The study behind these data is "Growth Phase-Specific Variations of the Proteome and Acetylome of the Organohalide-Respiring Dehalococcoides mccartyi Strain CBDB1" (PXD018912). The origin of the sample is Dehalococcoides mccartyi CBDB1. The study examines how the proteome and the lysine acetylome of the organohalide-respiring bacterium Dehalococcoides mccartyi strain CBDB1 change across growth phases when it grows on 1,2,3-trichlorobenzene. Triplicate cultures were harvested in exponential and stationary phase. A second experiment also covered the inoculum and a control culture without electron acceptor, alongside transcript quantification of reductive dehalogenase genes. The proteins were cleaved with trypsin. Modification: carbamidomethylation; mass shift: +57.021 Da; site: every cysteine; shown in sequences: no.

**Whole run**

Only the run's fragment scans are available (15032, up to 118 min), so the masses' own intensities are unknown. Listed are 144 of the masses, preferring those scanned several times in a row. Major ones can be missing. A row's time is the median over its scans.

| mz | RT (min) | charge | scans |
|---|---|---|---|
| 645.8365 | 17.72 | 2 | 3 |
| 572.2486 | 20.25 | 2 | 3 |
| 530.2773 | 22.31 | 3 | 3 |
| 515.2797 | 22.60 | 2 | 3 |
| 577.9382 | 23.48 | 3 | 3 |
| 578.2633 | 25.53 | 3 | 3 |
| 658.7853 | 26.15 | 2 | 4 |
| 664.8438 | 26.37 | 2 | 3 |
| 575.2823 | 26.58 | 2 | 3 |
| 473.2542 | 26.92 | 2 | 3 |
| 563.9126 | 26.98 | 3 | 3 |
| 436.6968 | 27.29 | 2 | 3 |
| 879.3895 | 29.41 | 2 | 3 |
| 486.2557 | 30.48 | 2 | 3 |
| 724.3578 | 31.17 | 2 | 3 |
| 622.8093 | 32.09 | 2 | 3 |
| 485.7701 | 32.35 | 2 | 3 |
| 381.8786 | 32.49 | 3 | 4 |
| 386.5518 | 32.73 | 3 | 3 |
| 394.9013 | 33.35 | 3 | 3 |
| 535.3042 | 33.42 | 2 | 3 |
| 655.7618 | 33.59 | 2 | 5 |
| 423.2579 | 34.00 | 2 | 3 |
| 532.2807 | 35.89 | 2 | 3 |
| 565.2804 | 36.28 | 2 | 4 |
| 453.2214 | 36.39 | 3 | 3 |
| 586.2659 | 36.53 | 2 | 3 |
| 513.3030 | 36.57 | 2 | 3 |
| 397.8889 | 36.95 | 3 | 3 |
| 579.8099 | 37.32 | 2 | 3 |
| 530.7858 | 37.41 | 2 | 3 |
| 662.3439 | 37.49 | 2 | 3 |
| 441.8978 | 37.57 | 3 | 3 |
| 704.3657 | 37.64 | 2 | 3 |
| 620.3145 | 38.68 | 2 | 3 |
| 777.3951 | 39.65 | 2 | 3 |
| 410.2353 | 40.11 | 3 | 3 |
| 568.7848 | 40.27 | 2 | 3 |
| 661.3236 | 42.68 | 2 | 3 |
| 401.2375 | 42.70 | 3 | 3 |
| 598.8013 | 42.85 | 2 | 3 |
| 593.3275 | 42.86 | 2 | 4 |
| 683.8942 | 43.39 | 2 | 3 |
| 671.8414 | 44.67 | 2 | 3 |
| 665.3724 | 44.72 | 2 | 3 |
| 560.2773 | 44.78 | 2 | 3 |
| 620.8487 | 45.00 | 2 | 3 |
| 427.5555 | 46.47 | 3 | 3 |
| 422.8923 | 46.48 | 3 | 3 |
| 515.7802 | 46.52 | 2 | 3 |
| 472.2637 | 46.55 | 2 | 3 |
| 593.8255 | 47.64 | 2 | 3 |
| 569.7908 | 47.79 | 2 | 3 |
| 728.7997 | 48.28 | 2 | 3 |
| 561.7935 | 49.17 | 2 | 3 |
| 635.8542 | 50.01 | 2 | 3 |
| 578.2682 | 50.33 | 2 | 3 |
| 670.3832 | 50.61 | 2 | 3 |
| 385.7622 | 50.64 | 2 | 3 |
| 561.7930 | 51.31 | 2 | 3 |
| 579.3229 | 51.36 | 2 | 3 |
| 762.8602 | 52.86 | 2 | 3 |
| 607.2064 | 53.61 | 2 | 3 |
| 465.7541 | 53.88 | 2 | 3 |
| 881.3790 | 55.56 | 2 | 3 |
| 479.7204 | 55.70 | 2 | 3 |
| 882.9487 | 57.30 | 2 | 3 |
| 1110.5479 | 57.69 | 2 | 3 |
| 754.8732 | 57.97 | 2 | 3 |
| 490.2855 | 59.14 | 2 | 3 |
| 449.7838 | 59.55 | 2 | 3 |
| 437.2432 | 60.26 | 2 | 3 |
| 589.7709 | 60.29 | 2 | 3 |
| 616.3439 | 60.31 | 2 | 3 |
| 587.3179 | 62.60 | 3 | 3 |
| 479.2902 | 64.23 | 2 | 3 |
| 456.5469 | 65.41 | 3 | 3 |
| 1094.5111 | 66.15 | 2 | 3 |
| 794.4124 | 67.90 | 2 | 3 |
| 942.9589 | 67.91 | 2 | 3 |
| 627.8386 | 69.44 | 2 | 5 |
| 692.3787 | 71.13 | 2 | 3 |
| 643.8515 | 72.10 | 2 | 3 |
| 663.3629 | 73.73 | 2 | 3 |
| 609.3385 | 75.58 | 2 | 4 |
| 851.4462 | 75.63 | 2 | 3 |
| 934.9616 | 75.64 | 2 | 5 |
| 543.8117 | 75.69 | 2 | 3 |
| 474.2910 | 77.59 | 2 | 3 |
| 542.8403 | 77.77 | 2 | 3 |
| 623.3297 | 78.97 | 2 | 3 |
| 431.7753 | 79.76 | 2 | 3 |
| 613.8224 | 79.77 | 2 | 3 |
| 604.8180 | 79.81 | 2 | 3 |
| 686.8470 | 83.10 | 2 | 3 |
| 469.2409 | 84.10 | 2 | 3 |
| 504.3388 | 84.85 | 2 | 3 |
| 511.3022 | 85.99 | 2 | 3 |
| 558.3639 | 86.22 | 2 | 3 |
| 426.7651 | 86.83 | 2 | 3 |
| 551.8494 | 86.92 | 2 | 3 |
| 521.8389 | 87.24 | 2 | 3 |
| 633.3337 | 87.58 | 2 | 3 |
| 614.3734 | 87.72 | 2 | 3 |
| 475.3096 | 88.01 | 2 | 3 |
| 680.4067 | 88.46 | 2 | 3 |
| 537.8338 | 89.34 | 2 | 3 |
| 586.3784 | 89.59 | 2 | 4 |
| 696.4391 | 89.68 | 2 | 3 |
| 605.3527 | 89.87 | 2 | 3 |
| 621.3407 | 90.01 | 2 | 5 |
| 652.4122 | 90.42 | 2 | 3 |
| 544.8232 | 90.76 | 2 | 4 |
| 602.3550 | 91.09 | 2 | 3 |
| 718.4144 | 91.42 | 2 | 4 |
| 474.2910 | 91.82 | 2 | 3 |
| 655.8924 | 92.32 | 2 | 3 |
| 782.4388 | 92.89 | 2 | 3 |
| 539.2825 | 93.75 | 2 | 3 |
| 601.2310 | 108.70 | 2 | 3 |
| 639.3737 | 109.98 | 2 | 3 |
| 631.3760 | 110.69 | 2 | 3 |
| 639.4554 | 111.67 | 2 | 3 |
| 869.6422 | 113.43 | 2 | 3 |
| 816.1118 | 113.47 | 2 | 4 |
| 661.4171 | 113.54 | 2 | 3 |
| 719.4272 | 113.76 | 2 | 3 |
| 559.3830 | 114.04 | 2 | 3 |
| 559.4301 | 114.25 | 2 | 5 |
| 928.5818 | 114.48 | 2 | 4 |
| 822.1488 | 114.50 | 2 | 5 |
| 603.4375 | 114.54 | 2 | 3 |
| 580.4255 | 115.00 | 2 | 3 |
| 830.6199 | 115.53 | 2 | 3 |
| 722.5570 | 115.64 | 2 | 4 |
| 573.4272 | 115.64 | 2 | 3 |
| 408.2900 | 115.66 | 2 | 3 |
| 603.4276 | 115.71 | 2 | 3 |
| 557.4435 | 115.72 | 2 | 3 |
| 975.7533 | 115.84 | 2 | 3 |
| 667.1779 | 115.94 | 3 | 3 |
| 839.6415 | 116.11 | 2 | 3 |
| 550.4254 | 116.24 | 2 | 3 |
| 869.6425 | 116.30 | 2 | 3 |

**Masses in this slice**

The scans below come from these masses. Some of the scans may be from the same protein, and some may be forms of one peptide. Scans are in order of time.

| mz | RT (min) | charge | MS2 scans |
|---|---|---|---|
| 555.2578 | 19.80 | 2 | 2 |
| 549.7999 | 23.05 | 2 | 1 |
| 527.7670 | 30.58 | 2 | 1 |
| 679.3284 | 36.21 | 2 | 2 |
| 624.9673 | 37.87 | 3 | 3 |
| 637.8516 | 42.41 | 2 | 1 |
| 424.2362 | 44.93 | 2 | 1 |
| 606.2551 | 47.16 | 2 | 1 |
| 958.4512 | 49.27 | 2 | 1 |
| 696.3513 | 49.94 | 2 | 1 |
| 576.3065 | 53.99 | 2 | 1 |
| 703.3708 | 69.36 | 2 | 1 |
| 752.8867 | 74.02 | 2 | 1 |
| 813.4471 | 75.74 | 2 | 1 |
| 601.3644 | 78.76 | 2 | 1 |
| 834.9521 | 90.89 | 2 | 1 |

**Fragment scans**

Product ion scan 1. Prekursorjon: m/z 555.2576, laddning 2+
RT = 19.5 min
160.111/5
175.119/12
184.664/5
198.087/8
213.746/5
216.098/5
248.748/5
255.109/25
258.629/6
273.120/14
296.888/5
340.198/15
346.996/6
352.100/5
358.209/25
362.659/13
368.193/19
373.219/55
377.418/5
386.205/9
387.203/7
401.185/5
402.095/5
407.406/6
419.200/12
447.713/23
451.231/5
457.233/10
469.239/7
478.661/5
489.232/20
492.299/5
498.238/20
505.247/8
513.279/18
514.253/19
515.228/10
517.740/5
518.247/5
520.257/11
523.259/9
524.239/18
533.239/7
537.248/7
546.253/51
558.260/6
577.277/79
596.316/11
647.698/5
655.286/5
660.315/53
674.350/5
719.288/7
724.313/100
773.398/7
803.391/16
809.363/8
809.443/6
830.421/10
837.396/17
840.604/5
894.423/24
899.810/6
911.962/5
Leading candidate: GGTGIM(+15.99)GM(+15.99)PTR [99%]
Peak annotations: 175.12 = y1+ | 373.22 = y3+ | 520.26 = y4+ | 577.28 = y5+ | 724.31 = y6+ | 362.66 = y6++ | 837.40 = y7+ | 419.20 = y7++ | 894.42 = y8+ | 447.71 = y8++ | 498.24 = y9++ | 216.10 = b3+ | 273.12 = b4+ | 386.21 = b5+ | 533.24 = b6+ | 513.28 = y5-CH4SO+ | 660.32 = y6-CH4SO+ | 773.40 = y7-CH4SO+ | 387.20 = y7-CH4SO++ | 830.42 = y8-CH4SO+ | 489.23 = y9-H2O++ | 517.74 = y10-H2O++ | 198.09 = b3-H2O+ | 255.11 = b4-H2O+ | 368.19 = b5-H2O+ | 469.24 = b6-CH4SO+ | 515.23 = b6-H2O+ | 719.29 = b8-H2O+ | 358.21 = a5+ | 505.25 = a6+ | 523.26 = precursor-CH4SO++ | 546.25 = precursor-H2O++ | 352.10 = int. M(+15.99)GM(+15.99)

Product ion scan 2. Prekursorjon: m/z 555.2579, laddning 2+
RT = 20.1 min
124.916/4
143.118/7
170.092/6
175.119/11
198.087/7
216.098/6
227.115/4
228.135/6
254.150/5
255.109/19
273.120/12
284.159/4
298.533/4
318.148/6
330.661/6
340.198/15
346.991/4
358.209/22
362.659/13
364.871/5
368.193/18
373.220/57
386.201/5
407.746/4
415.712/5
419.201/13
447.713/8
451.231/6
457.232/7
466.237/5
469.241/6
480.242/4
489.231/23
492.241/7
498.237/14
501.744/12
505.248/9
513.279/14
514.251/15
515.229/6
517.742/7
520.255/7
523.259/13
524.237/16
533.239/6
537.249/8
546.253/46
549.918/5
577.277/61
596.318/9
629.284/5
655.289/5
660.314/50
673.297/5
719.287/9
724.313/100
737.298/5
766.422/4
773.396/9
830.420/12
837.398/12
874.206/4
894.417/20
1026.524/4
Same precursor as scan 1. Shared peaks include that scan's y5+, y6+, y6++, y7+, y7++, y8+, y8++ and y9++.
Leading candidate: GGTGIM(+15.99)GM(+15.99)PTR [99%]
Peak annotations: 175.12 = y1+ | 373.22 = y3+ | 520.26 = y4+ | 577.28 = y5+ | 724.31 = y6+ | 362.66 = y6++ | 837.40 = y7+ | 419.20 = y7++ | 894.42 = y8+ | 447.71 = y8++ | 498.24 = y9++ | 216.10 = b3+ | 273.12 = b4+ | 386.20 = b5+ | 533.24 = b6+ | 737.30 = b8+ | 513.28 = y5-CH4SO+ | 660.31 = y6-CH4SO+ | 330.66 = y6-CH4SO++ | 773.40 = y7-CH4SO+ | 830.42 = y8-CH4SO+ | 415.71 = y8-CH4SO++ | 466.24 = y9-CH4SO++ | 489.23 = y9-H2O++ | 517.74 = y10-H2O++ | 198.09 = b3-H2O+ | 255.11 = b4-H2O+ | 368.19 = b5-H2O+ | 469.24 = b6-CH4SO+ | 515.23 = b6-H2O+ | 673.30 = b8-CH4SO+ | 719.29 = b8-H2O+ | 358.21 = a5+ | 505.25 = a6+ | 523.26 = precursor-CH4SO++ | 546.25 = precursor-H2O++ | 318.15 = int. GIM(+15.99)

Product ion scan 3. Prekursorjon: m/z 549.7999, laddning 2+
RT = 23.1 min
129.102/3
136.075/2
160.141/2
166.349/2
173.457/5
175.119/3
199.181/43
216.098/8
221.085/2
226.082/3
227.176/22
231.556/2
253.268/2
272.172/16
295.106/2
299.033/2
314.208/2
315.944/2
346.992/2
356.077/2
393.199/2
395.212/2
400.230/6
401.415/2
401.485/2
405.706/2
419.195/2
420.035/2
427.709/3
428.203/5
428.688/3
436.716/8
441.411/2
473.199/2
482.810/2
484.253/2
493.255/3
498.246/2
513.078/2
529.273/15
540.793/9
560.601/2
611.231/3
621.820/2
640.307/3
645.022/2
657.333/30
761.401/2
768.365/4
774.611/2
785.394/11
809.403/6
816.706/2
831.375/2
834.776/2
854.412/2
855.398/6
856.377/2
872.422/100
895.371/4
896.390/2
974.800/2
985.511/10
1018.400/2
Leading candidate: LLSQQEQPR [99%]
Peak annotations: 175.12 = y1+ | 272.17 = y2+ | 400.23 = y3+ | 529.27 = y4+ | 657.33 = y5+ | 785.39 = y6+ | 393.20 = y6++ | 872.42 = y7+ | 436.72 = y7++ | 985.51 = y8+ | 493.26 = y8++ | 227.18 = b2+ | 314.21 = b3+ | 640.31 = y5-NH3+ | 768.37 = y6-NH3+ | 854.41 = y7-H2O+ | 855.40 = y7-NH3+ | 427.71 = y7-H2O++ | 428.20 = y7-NH3++ | 484.25 = y8-H2O++ | 199.18 = a2+ | 540.79 = precursor-H2O++ | 216.10 = int. SQ | 473.20 = int. SQQE

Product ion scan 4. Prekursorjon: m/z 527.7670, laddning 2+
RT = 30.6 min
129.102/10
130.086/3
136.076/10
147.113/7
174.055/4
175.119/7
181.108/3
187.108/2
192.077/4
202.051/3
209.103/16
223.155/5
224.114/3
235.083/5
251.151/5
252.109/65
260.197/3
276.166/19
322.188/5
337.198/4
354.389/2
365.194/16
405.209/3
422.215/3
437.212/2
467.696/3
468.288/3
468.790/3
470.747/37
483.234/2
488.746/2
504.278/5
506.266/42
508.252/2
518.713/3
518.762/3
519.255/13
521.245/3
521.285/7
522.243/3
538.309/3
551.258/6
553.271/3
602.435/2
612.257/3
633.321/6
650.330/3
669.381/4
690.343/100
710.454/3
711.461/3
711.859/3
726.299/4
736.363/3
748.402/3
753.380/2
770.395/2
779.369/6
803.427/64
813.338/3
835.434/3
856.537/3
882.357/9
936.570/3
Leading candidate: (+43.01)-AHIGEVETR [85%]; else none of these [15%]
Peak annotations: 175.12 = y1+ | 276.17 = y2+ | 405.21 = y3+ | 504.28 = y4+ | 633.32 = y5+ | 690.34 = y6+ | 803.43 = y7+ | 470.75 = y8++ | 252.11 = b2+ | 365.19 = b3+ | 422.22 = b4+ | 551.26 = b5+ | 650.33 = b6+ | 779.37 = b7+ | 224.11 = a2+ | 337.20 = a3+ | 518.76 = precursor-H2O++ | 519.26 = precursor-NH3++ | 223.16 = int. HI-CO | 251.15 = int. HI | 437.21 = int. HIGE

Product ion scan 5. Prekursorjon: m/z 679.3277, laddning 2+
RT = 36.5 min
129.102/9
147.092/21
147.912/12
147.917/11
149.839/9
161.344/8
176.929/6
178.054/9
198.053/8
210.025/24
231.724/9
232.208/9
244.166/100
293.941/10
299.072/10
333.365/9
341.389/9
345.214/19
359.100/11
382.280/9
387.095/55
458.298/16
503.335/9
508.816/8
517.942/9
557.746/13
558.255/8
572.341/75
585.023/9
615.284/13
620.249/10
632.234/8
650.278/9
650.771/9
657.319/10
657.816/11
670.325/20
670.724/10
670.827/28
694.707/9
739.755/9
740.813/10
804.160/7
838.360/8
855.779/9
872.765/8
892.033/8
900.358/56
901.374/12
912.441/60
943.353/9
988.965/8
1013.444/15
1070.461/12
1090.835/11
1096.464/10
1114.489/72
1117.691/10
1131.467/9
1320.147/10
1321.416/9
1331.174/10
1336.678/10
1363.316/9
Leading candidate: unassigned

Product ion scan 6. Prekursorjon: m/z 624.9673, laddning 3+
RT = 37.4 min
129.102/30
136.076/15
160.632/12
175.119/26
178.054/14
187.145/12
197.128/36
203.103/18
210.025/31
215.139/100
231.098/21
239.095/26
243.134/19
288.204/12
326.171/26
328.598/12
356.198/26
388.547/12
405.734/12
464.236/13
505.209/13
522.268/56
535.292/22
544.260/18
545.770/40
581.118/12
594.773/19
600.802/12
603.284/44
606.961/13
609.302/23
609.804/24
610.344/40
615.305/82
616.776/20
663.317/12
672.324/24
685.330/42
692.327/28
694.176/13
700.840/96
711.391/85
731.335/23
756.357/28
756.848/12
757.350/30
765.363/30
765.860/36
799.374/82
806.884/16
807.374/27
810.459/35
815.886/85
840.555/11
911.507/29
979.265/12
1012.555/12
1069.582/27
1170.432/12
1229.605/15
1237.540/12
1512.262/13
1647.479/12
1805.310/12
Leading candidate: ELTEGNCGTTVTGQHLR [99%]
Peak annotations: 175.12 = y1+ | 288.20 = y2+ | 610.34 = y5+ | 711.39 = y6+ | 356.20 = y6++ | 810.46 = y7+ | 405.73 = y7++ | 911.51 = y8+ | 1012.56 = y9+ | 1069.58 = y10+ | 535.29 = y10++ | 1229.61 = y11+ | 615.31 = y11++ | 672.32 = y12++ | 700.84 = y13++ | 765.36 = y14++ | 815.89 = y15++ | 544.26 = y15+++ | 243.13 = b2+ | 663.32 = y12-H2O++ | 692.33 = y13-NH3++ | 756.36 = y14-H2O++ | 756.85 = y14-NH3++ | 806.88 = y15-H2O++ | 807.37 = y15-NH3++ | 326.17 = b3-H2O+ | 215.14 = a2+ | 203.10 = int. TT | 231.10 = int. TE | 765.86 = y14++ isotope

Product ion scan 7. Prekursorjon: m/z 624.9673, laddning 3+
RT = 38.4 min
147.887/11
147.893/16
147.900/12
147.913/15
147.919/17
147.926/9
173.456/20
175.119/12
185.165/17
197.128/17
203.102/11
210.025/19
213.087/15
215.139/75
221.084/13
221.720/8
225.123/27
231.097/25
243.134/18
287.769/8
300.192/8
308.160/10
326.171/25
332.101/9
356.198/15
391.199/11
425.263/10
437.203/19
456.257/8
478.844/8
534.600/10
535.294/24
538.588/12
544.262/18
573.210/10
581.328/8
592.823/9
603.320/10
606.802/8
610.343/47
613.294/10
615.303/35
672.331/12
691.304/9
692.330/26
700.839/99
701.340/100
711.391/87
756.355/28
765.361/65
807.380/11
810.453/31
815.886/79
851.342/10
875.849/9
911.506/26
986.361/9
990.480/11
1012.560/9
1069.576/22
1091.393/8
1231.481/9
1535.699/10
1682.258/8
The same precursor as scan 6. Recurring here: that scan's y10+, y10++, y11++, y12++, y13++, y14++, y15++ and y15+++.
Leading candidate: ELTEGNCGTTVTGQHLR [99%]
Peak annotations: 175.12 = y1+ | 425.26 = y3+ | 610.34 = y5+ | 711.39 = y6+ | 356.20 = y6++ | 810.45 = y7+ | 911.51 = y8+ | 456.26 = y8++ | 1012.56 = y9+ | 1069.58 = y10+ | 535.29 = y10++ | 615.30 = y11++ | 672.33 = y12++ | 700.84 = y13++ | 765.36 = y14++ | 815.89 = y15++ | 544.26 = y15+++ | 243.13 = b2+ | 692.33 = y13-NH3++ | 756.36 = y14-H2O++ | 225.12 = b2-H2O+ | 326.17 = b3-H2O+ | 215.14 = a2+ | 203.10 = int. TT | 213.09 = int. TE-H2O | 231.10 = int. TE | 332.10 = int. GNC | 701.34 = y13++ isotope

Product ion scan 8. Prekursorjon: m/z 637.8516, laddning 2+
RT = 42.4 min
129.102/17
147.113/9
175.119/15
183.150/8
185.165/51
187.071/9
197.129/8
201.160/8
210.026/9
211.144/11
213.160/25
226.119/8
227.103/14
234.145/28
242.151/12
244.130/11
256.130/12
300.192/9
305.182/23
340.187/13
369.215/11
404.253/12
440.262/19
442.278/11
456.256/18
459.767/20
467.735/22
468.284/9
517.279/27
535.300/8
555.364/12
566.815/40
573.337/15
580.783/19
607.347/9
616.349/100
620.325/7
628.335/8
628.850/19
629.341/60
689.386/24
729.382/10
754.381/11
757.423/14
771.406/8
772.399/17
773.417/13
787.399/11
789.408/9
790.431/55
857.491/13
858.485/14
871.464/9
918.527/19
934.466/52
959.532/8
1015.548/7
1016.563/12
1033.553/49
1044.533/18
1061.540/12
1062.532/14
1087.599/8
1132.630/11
Leading candidate: (+43.01)-VVDKTGEVVASK [80%]; else none of these [20%]
Peak annotations: 147.11 = y1+ | 234.15 = y2+ | 305.18 = y3+ | 404.25 = y4+ | 689.39 = y7+ | 790.43 = y8+ | 918.53 = y9+ | 459.77 = y9++ | 1033.55 = y10+ | 517.28 = y10++ | 1132.63 = y11+ | 566.82 = y11++ | 242.15 = b2+ | 129.10 = y1-H2O+ | 1015.55 = y10-H2O+ | 754.38 = b7-H2O+ | 628.85 = precursor-H2O++ | 629.34 = precursor-NH3++

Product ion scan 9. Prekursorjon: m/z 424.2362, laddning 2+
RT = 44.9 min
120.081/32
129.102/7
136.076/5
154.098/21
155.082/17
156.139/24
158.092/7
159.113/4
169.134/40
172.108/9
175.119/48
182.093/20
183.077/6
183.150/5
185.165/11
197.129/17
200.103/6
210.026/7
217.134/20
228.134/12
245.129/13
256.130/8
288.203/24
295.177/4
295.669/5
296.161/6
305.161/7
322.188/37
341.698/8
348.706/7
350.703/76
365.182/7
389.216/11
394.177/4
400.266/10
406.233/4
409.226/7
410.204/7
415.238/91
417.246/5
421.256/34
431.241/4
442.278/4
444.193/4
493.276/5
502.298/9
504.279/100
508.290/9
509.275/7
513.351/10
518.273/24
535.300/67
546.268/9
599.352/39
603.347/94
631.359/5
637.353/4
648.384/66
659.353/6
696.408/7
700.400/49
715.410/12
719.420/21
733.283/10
Leading candidate: FPVSELR [98%]
Peak annotations: 175.12 = y1+ | 288.20 = y2+ | 417.25 = y3+ | 504.28 = y4+ | 603.35 = y5+ | 700.40 = y6+ | 350.70 = y6++ | 245.13 = b2+ | 158.09 = y1-NH3+ | 341.70 = y6-H2O++ | 217.13 = a2+ | 169.13 = int. PV-CO | 197.13 = int. PV | 120.08 = F immonium
Probable second peptide in the scan: QALNVFR, charge 2, m/z 424.24; its peaks: 200.10 = b2+ | 322.19 = y2+ | 421.26 = y3+ | 535.30 = y4+ | 648.38 = y5+ | 719.42 = y6+

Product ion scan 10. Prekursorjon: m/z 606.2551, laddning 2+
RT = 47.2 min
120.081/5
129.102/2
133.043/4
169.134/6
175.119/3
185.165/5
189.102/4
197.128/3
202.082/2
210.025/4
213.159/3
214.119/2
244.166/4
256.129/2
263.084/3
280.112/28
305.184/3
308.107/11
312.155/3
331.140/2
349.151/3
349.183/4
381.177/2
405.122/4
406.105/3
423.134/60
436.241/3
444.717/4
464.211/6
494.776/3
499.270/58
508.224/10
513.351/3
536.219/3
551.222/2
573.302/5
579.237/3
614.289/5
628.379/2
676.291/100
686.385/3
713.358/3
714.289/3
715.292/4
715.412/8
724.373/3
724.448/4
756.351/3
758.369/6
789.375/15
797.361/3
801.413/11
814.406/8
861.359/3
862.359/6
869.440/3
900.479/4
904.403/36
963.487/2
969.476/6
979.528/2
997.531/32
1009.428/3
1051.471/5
Leading candidate: CFDIPDDSSR [99%]
Peak annotations: 175.12 = y1+ | 349.18 = y3+ | 464.21 = y4+ | 579.24 = y5+ | 676.29 = y6+ | 789.38 = y7+ | 904.40 = y8+ | 1051.47 = y9+ | 308.11 = b2+ | 423.13 = b3+ | 536.22 = b4+ | 405.12 = b3-H2O+ | 133.04 = a1+ | 280.11 = a2+ | 508.22 = a4+ | 120.08 = F immonium

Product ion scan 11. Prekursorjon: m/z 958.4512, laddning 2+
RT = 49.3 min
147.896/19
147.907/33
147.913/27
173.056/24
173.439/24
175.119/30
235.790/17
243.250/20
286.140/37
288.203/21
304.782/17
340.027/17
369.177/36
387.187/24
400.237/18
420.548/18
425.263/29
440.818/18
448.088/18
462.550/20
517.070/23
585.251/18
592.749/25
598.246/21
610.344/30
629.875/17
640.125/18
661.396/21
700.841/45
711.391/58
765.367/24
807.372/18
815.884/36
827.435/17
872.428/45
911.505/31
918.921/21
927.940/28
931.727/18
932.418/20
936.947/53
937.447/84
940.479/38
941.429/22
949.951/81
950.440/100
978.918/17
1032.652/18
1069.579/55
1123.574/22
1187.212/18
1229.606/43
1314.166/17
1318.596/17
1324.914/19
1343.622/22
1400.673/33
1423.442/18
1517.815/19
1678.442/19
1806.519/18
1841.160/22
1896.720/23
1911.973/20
Compared with scan 6, the neutral mass is about 43.01 Da heavier. Shared peaks include scan 6's y5+, y6+, y8+, y10+, y11+, y13++, y14++ and y15++. Shifted by that mass: scan 6's b2+ to 286.14.
Leading candidate: (+43.01)-ELTEGNCGTTVTGQHLR [90%]
Peak annotations: 175.12 = y1+ | 288.20 = y2+ | 425.26 = y3+ | 610.34 = y5+ | 711.39 = y6+ | 911.51 = y8+ | 1069.58 = y10+ | 1229.61 = y11+ | 1400.67 = y13+ | 700.84 = y13++ | 765.37 = y14++ | 815.88 = y15++ | 872.43 = y16++ | 173.06 = b1+ | 286.14 = b2+ | 387.19 = b3+ | 807.37 = y15-NH3++ | 369.18 = b3-H2O+

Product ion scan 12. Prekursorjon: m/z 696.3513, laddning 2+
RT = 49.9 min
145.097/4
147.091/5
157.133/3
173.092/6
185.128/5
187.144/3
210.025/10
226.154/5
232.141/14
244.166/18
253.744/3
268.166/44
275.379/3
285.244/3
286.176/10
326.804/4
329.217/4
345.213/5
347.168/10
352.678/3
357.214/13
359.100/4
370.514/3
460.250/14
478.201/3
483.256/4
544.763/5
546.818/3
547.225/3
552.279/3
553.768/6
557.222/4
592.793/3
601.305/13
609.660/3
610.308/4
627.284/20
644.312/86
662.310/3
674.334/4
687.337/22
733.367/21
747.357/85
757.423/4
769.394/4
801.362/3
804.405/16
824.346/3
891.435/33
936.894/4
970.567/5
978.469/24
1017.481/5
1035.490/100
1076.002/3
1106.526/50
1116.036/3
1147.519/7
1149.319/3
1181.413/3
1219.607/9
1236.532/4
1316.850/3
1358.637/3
Leading candidate: ATLAGSSACIIDGR [99%]
Peak annotations: 232.14 = y2+ | 347.17 = y3+ | 460.25 = y4+ | 733.37 = y6+ | 804.41 = y7+ | 891.44 = y8+ | 978.47 = y9+ | 1035.49 = y10+ | 1106.53 = y11+ | 553.77 = y11++ | 1219.61 = y12+ | 610.31 = y12++ | 173.09 = b2+ | 286.18 = b3+ | 357.21 = b4+ | 1017.48 = y10-H2O+ | 544.76 = y11-H2O++ | 601.31 = y12-H2O++ | 268.17 = b3-H2O+ | 483.26 = b6-H2O+ | 801.36 = b9-H2O+ | 145.10 = a2+ | 329.22 = a4+ | 157.13 = int. LA-CO | 185.13 = int. LA

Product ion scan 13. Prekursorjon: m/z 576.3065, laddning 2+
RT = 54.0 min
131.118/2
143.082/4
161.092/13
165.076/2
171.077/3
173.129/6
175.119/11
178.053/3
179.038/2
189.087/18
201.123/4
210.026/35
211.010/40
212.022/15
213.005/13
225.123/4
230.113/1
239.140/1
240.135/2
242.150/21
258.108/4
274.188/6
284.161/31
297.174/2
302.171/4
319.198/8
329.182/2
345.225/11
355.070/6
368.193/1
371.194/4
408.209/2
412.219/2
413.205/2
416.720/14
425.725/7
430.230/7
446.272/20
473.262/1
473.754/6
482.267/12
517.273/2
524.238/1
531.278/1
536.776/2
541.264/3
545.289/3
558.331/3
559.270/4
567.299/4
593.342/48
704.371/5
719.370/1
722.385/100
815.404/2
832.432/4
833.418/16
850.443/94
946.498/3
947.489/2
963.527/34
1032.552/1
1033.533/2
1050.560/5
Leading candidate: TSLQEFTAVR [99%]
Peak annotations: 175.12 = y1+ | 274.19 = y2+ | 345.23 = y3+ | 446.27 = y4+ | 593.34 = y5+ | 297.17 = y5++ | 722.39 = y6+ | 850.44 = y7+ | 425.73 = y7++ | 963.53 = y8+ | 482.27 = y8++ | 1050.56 = y9+ | 189.09 = b2+ | 302.17 = b3+ | 430.23 = b4+ | 559.27 = b5+ | 704.37 = y6-H2O+ | 832.43 = y7-H2O+ | 833.42 = y7-NH3+ | 416.72 = y7-H2O++ | 946.50 = y8-NH3+ | 473.26 = y8-H2O++ | 473.75 = y8-NH3++ | 1032.55 = y9-H2O+ | 1033.53 = y9-NH3+ | 517.27 = y9-NH3++ | 171.08 = b2-H2O+ | 284.16 = b3-H2O+ | 412.22 = b4-H2O+ | 413.21 = b4-NH3+ | 541.26 = b5-H2O+ | 161.09 = a2+ | 531.28 = a5+ | 567.30 = precursor-H2O++ | 173.13 = int. SL-CO | 201.12 = int. SL | 230.11 = int. QE-CO | 242.15 = int. LQ | 258.11 = int. QE | 329.18 = int. SLQ | 371.19 = int. LQE

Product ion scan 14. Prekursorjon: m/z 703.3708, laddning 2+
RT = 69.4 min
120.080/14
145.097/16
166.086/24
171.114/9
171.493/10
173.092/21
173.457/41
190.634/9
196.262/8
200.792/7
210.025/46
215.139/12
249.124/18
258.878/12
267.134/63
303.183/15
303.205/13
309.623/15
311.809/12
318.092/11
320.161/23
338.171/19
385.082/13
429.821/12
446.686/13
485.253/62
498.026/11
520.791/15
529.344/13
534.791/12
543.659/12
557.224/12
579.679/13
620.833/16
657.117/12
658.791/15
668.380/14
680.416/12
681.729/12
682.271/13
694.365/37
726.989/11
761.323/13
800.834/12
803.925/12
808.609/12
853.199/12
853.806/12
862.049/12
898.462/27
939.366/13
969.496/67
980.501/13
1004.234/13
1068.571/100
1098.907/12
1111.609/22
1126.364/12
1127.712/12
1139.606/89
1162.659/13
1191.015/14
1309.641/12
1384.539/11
Leading candidate: LEEGDRVVAVATF [80%]; else none of these [20%]
Peak annotations: 166.09 = y1+ | 267.13 = y2+ | 338.17 = y3+ | 898.46 = b8+ | 969.50 = b9+ | 485.25 = b9++ | 1068.57 = b10+ | 534.79 = b10++ | 1139.61 = b11+ | 620.83 = b12++ | 249.12 = y2-H2O+ | 320.16 = y3-H2O+ | 215.14 = a2+ | 1111.61 = a11+ | 694.37 = precursor-H2O++ | 145.10 = int. AT-CO | 171.11 = int. VA | 173.09 = int. AT | 120.08 = F immonium

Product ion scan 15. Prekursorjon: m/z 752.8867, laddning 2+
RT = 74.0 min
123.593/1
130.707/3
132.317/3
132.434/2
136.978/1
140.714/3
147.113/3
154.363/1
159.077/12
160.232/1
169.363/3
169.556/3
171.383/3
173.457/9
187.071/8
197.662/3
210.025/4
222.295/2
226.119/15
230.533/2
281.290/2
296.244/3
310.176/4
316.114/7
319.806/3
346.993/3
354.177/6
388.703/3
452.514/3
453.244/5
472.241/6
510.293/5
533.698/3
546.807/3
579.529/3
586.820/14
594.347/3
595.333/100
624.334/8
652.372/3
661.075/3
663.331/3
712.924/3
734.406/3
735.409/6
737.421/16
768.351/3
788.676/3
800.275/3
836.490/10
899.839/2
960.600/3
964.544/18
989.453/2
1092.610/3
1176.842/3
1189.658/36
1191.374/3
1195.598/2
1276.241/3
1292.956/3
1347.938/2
Leading candidate: DAEPQQVLNSLYK [99%]
Peak annotations: 147.11 = y1+ | 310.18 = y2+ | 510.29 = y4+ | 624.33 = y5+ | 737.42 = y6+ | 836.49 = y7+ | 964.54 = y8+ | 1092.61 = y9+ | 546.81 = y9++ | 1189.66 = y10+ | 595.33 = y10++ | 187.07 = b2+ | 316.11 = b3+ | 768.35 = b7+ | 1195.60 = b11+ | 586.82 = y10-NH3++ | 159.08 = a2+ | 226.12 = int. PQ | 354.18 = int. PQQ | 453.24 = int. PQQV

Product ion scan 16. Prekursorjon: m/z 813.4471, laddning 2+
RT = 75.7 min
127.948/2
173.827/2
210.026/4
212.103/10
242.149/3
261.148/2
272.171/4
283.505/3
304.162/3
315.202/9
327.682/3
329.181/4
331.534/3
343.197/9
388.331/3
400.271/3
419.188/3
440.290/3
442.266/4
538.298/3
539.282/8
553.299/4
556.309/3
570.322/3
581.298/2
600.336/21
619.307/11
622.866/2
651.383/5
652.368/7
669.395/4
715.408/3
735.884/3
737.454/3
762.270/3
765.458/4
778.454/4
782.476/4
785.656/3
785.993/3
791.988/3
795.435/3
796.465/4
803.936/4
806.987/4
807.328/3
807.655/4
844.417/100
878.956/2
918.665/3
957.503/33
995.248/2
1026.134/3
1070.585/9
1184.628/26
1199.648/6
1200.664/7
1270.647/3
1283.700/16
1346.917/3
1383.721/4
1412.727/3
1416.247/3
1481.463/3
Leading candidate: GTAIVNLIPVTQDER [99%]
Peak annotations: 304.16 = y2+ | 419.19 = y3+ | 844.42 = y7+ | 957.50 = y8+ | 1070.59 = y9+ | 1184.63 = y10+ | 1283.70 = y11+ | 343.20 = b4+ | 442.27 = b5+ | 556.31 = b6+ | 669.40 = b7+ | 782.48 = b8+ | 212.10 = b3-H2O+ | 538.30 = b6-H2O+ | 539.28 = b6-NH3+ | 651.38 = b7-H2O+ | 652.37 = b7-NH3+ | 765.46 = b8-NH3+ | 315.20 = a4+ | 329.18 = int. VTQ | 440.29 = int. IVNL

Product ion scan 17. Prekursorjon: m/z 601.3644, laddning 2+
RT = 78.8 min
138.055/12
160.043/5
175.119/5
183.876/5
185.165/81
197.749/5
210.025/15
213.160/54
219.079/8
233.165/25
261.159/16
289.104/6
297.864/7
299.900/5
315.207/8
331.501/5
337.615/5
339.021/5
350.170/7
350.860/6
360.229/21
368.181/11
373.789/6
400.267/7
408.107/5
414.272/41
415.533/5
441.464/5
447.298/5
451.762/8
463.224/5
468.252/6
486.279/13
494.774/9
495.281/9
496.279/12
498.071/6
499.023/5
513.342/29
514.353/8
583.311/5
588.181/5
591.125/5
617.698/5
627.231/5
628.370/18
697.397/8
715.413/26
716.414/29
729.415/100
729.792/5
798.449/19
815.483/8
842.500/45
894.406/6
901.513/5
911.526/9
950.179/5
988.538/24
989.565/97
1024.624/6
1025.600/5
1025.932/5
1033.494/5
Leading candidate: LVFLTDVPAVK [99%]
Peak annotations: 414.27 = y4+ | 513.34 = y5+ | 628.37 = y6+ | 729.42 = y7+ | 842.50 = y8+ | 989.57 = y9+ | 495.28 = y9++ | 213.16 = b2+ | 360.23 = b3+ | 486.28 = y9-H2O++ | 185.17 = a2+ | 233.17 = int. FL-CO | 261.16 = int. FL

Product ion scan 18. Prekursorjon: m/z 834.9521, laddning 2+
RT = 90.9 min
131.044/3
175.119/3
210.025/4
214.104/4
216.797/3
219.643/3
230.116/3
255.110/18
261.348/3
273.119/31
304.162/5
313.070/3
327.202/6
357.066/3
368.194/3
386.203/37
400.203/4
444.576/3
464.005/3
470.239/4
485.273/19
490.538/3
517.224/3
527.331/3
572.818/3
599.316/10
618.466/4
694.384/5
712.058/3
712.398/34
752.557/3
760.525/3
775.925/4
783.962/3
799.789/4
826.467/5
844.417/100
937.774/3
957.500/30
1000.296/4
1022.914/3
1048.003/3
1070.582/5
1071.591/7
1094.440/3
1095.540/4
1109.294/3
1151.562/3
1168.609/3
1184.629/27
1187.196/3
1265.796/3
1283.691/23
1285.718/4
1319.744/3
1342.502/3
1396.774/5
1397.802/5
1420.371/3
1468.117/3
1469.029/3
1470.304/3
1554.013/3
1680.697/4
Compared with scan 16, the neutral mass is about 43.01 Da heavier. The peaks in common include that scan's y2+, y7+, y8+, y9+, y10+ and y11+. Moved by the same mass: scan 16's b4+ to 386.20, b5+ to 485.27, b6+ to 599.32, b7+ to 712.40.
Leading candidate: (+43.01)-GTAIVNLIPVTQDER [90%]
Peak annotations: 175.12 = y1+ | 304.16 = y2+ | 844.42 = y7+ | 957.50 = y8+ | 1070.58 = y9+ | 1184.63 = y10+ | 1283.69 = y11+ | 1396.77 = y12+ | 273.12 = b3+ | 386.20 = b4+ | 485.27 = b5+ | 599.32 = b6+ | 712.40 = b7+ | 775.93 = y14-H2O++ | 255.11 = b3-H2O+ | 368.19 = b4-H2O+ | 694.38 = b7-H2O+ | 230.12 = int. TQ | 327.20 = int. IVN

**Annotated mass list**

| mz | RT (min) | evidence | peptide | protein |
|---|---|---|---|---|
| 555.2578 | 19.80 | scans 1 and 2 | GGTGIM(+15.99)GM(+15.99)PTR | gyrA |
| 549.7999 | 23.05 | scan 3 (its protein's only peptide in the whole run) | LLSQQEQPR | relA (rests on one peptide) |
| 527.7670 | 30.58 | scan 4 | (+43.01)-AHIGEVETR | gyrA |
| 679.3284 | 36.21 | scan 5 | unknown | - |
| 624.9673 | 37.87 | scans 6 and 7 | ELTEGNCGTTVTGQHLR | argB |
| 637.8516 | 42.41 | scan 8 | (+43.01)-VVDKTGEVVASK (uncertain) | gyrA, if the peptide is right |
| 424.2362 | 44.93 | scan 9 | FPVSELR | gyrA |
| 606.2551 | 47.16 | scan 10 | CFDIPDDSSR | gyrA |
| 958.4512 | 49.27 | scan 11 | (+43.01)-ELTEGNCGTTVTGQHLR | argB |
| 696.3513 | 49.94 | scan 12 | ATLAGSSACIIDGR | argB |
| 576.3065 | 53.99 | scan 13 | TSLQEFTAVR | gyrA |
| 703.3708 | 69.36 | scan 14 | LEEGDRVVAVATF (uncertain) | gyrA, if the peptide is right |
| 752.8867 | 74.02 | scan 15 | DAEPQQVLNSLYK | gyrA |
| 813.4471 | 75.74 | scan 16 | GTAIVNLIPVTQDER | gyrA |
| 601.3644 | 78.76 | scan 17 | LVFLTDVPAVK | argB |
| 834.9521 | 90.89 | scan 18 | (+43.01)-GTAIVNLIPVTQDER | gyrA |

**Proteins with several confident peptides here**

- Scans 1, 2, 4, 9, 10, 13, 15, 16 and 18: 7 peptides of DNA gyrase subunit A (gyrA, A0A916KNN1). These scans cover residues 244-252, 306-318, 526-536, 567-576, 580-594, 622-631 and 670-676 of its 809 residues. Scans 8 and 14 may belong here too.
- Scans 6, 7, 11, 12 and 17: 3 peptides of Acetylglutamate kinase (argB, Q3ZYG3). These scans cover residues 185-195, 233-246 and 254-270 of its 272 residues.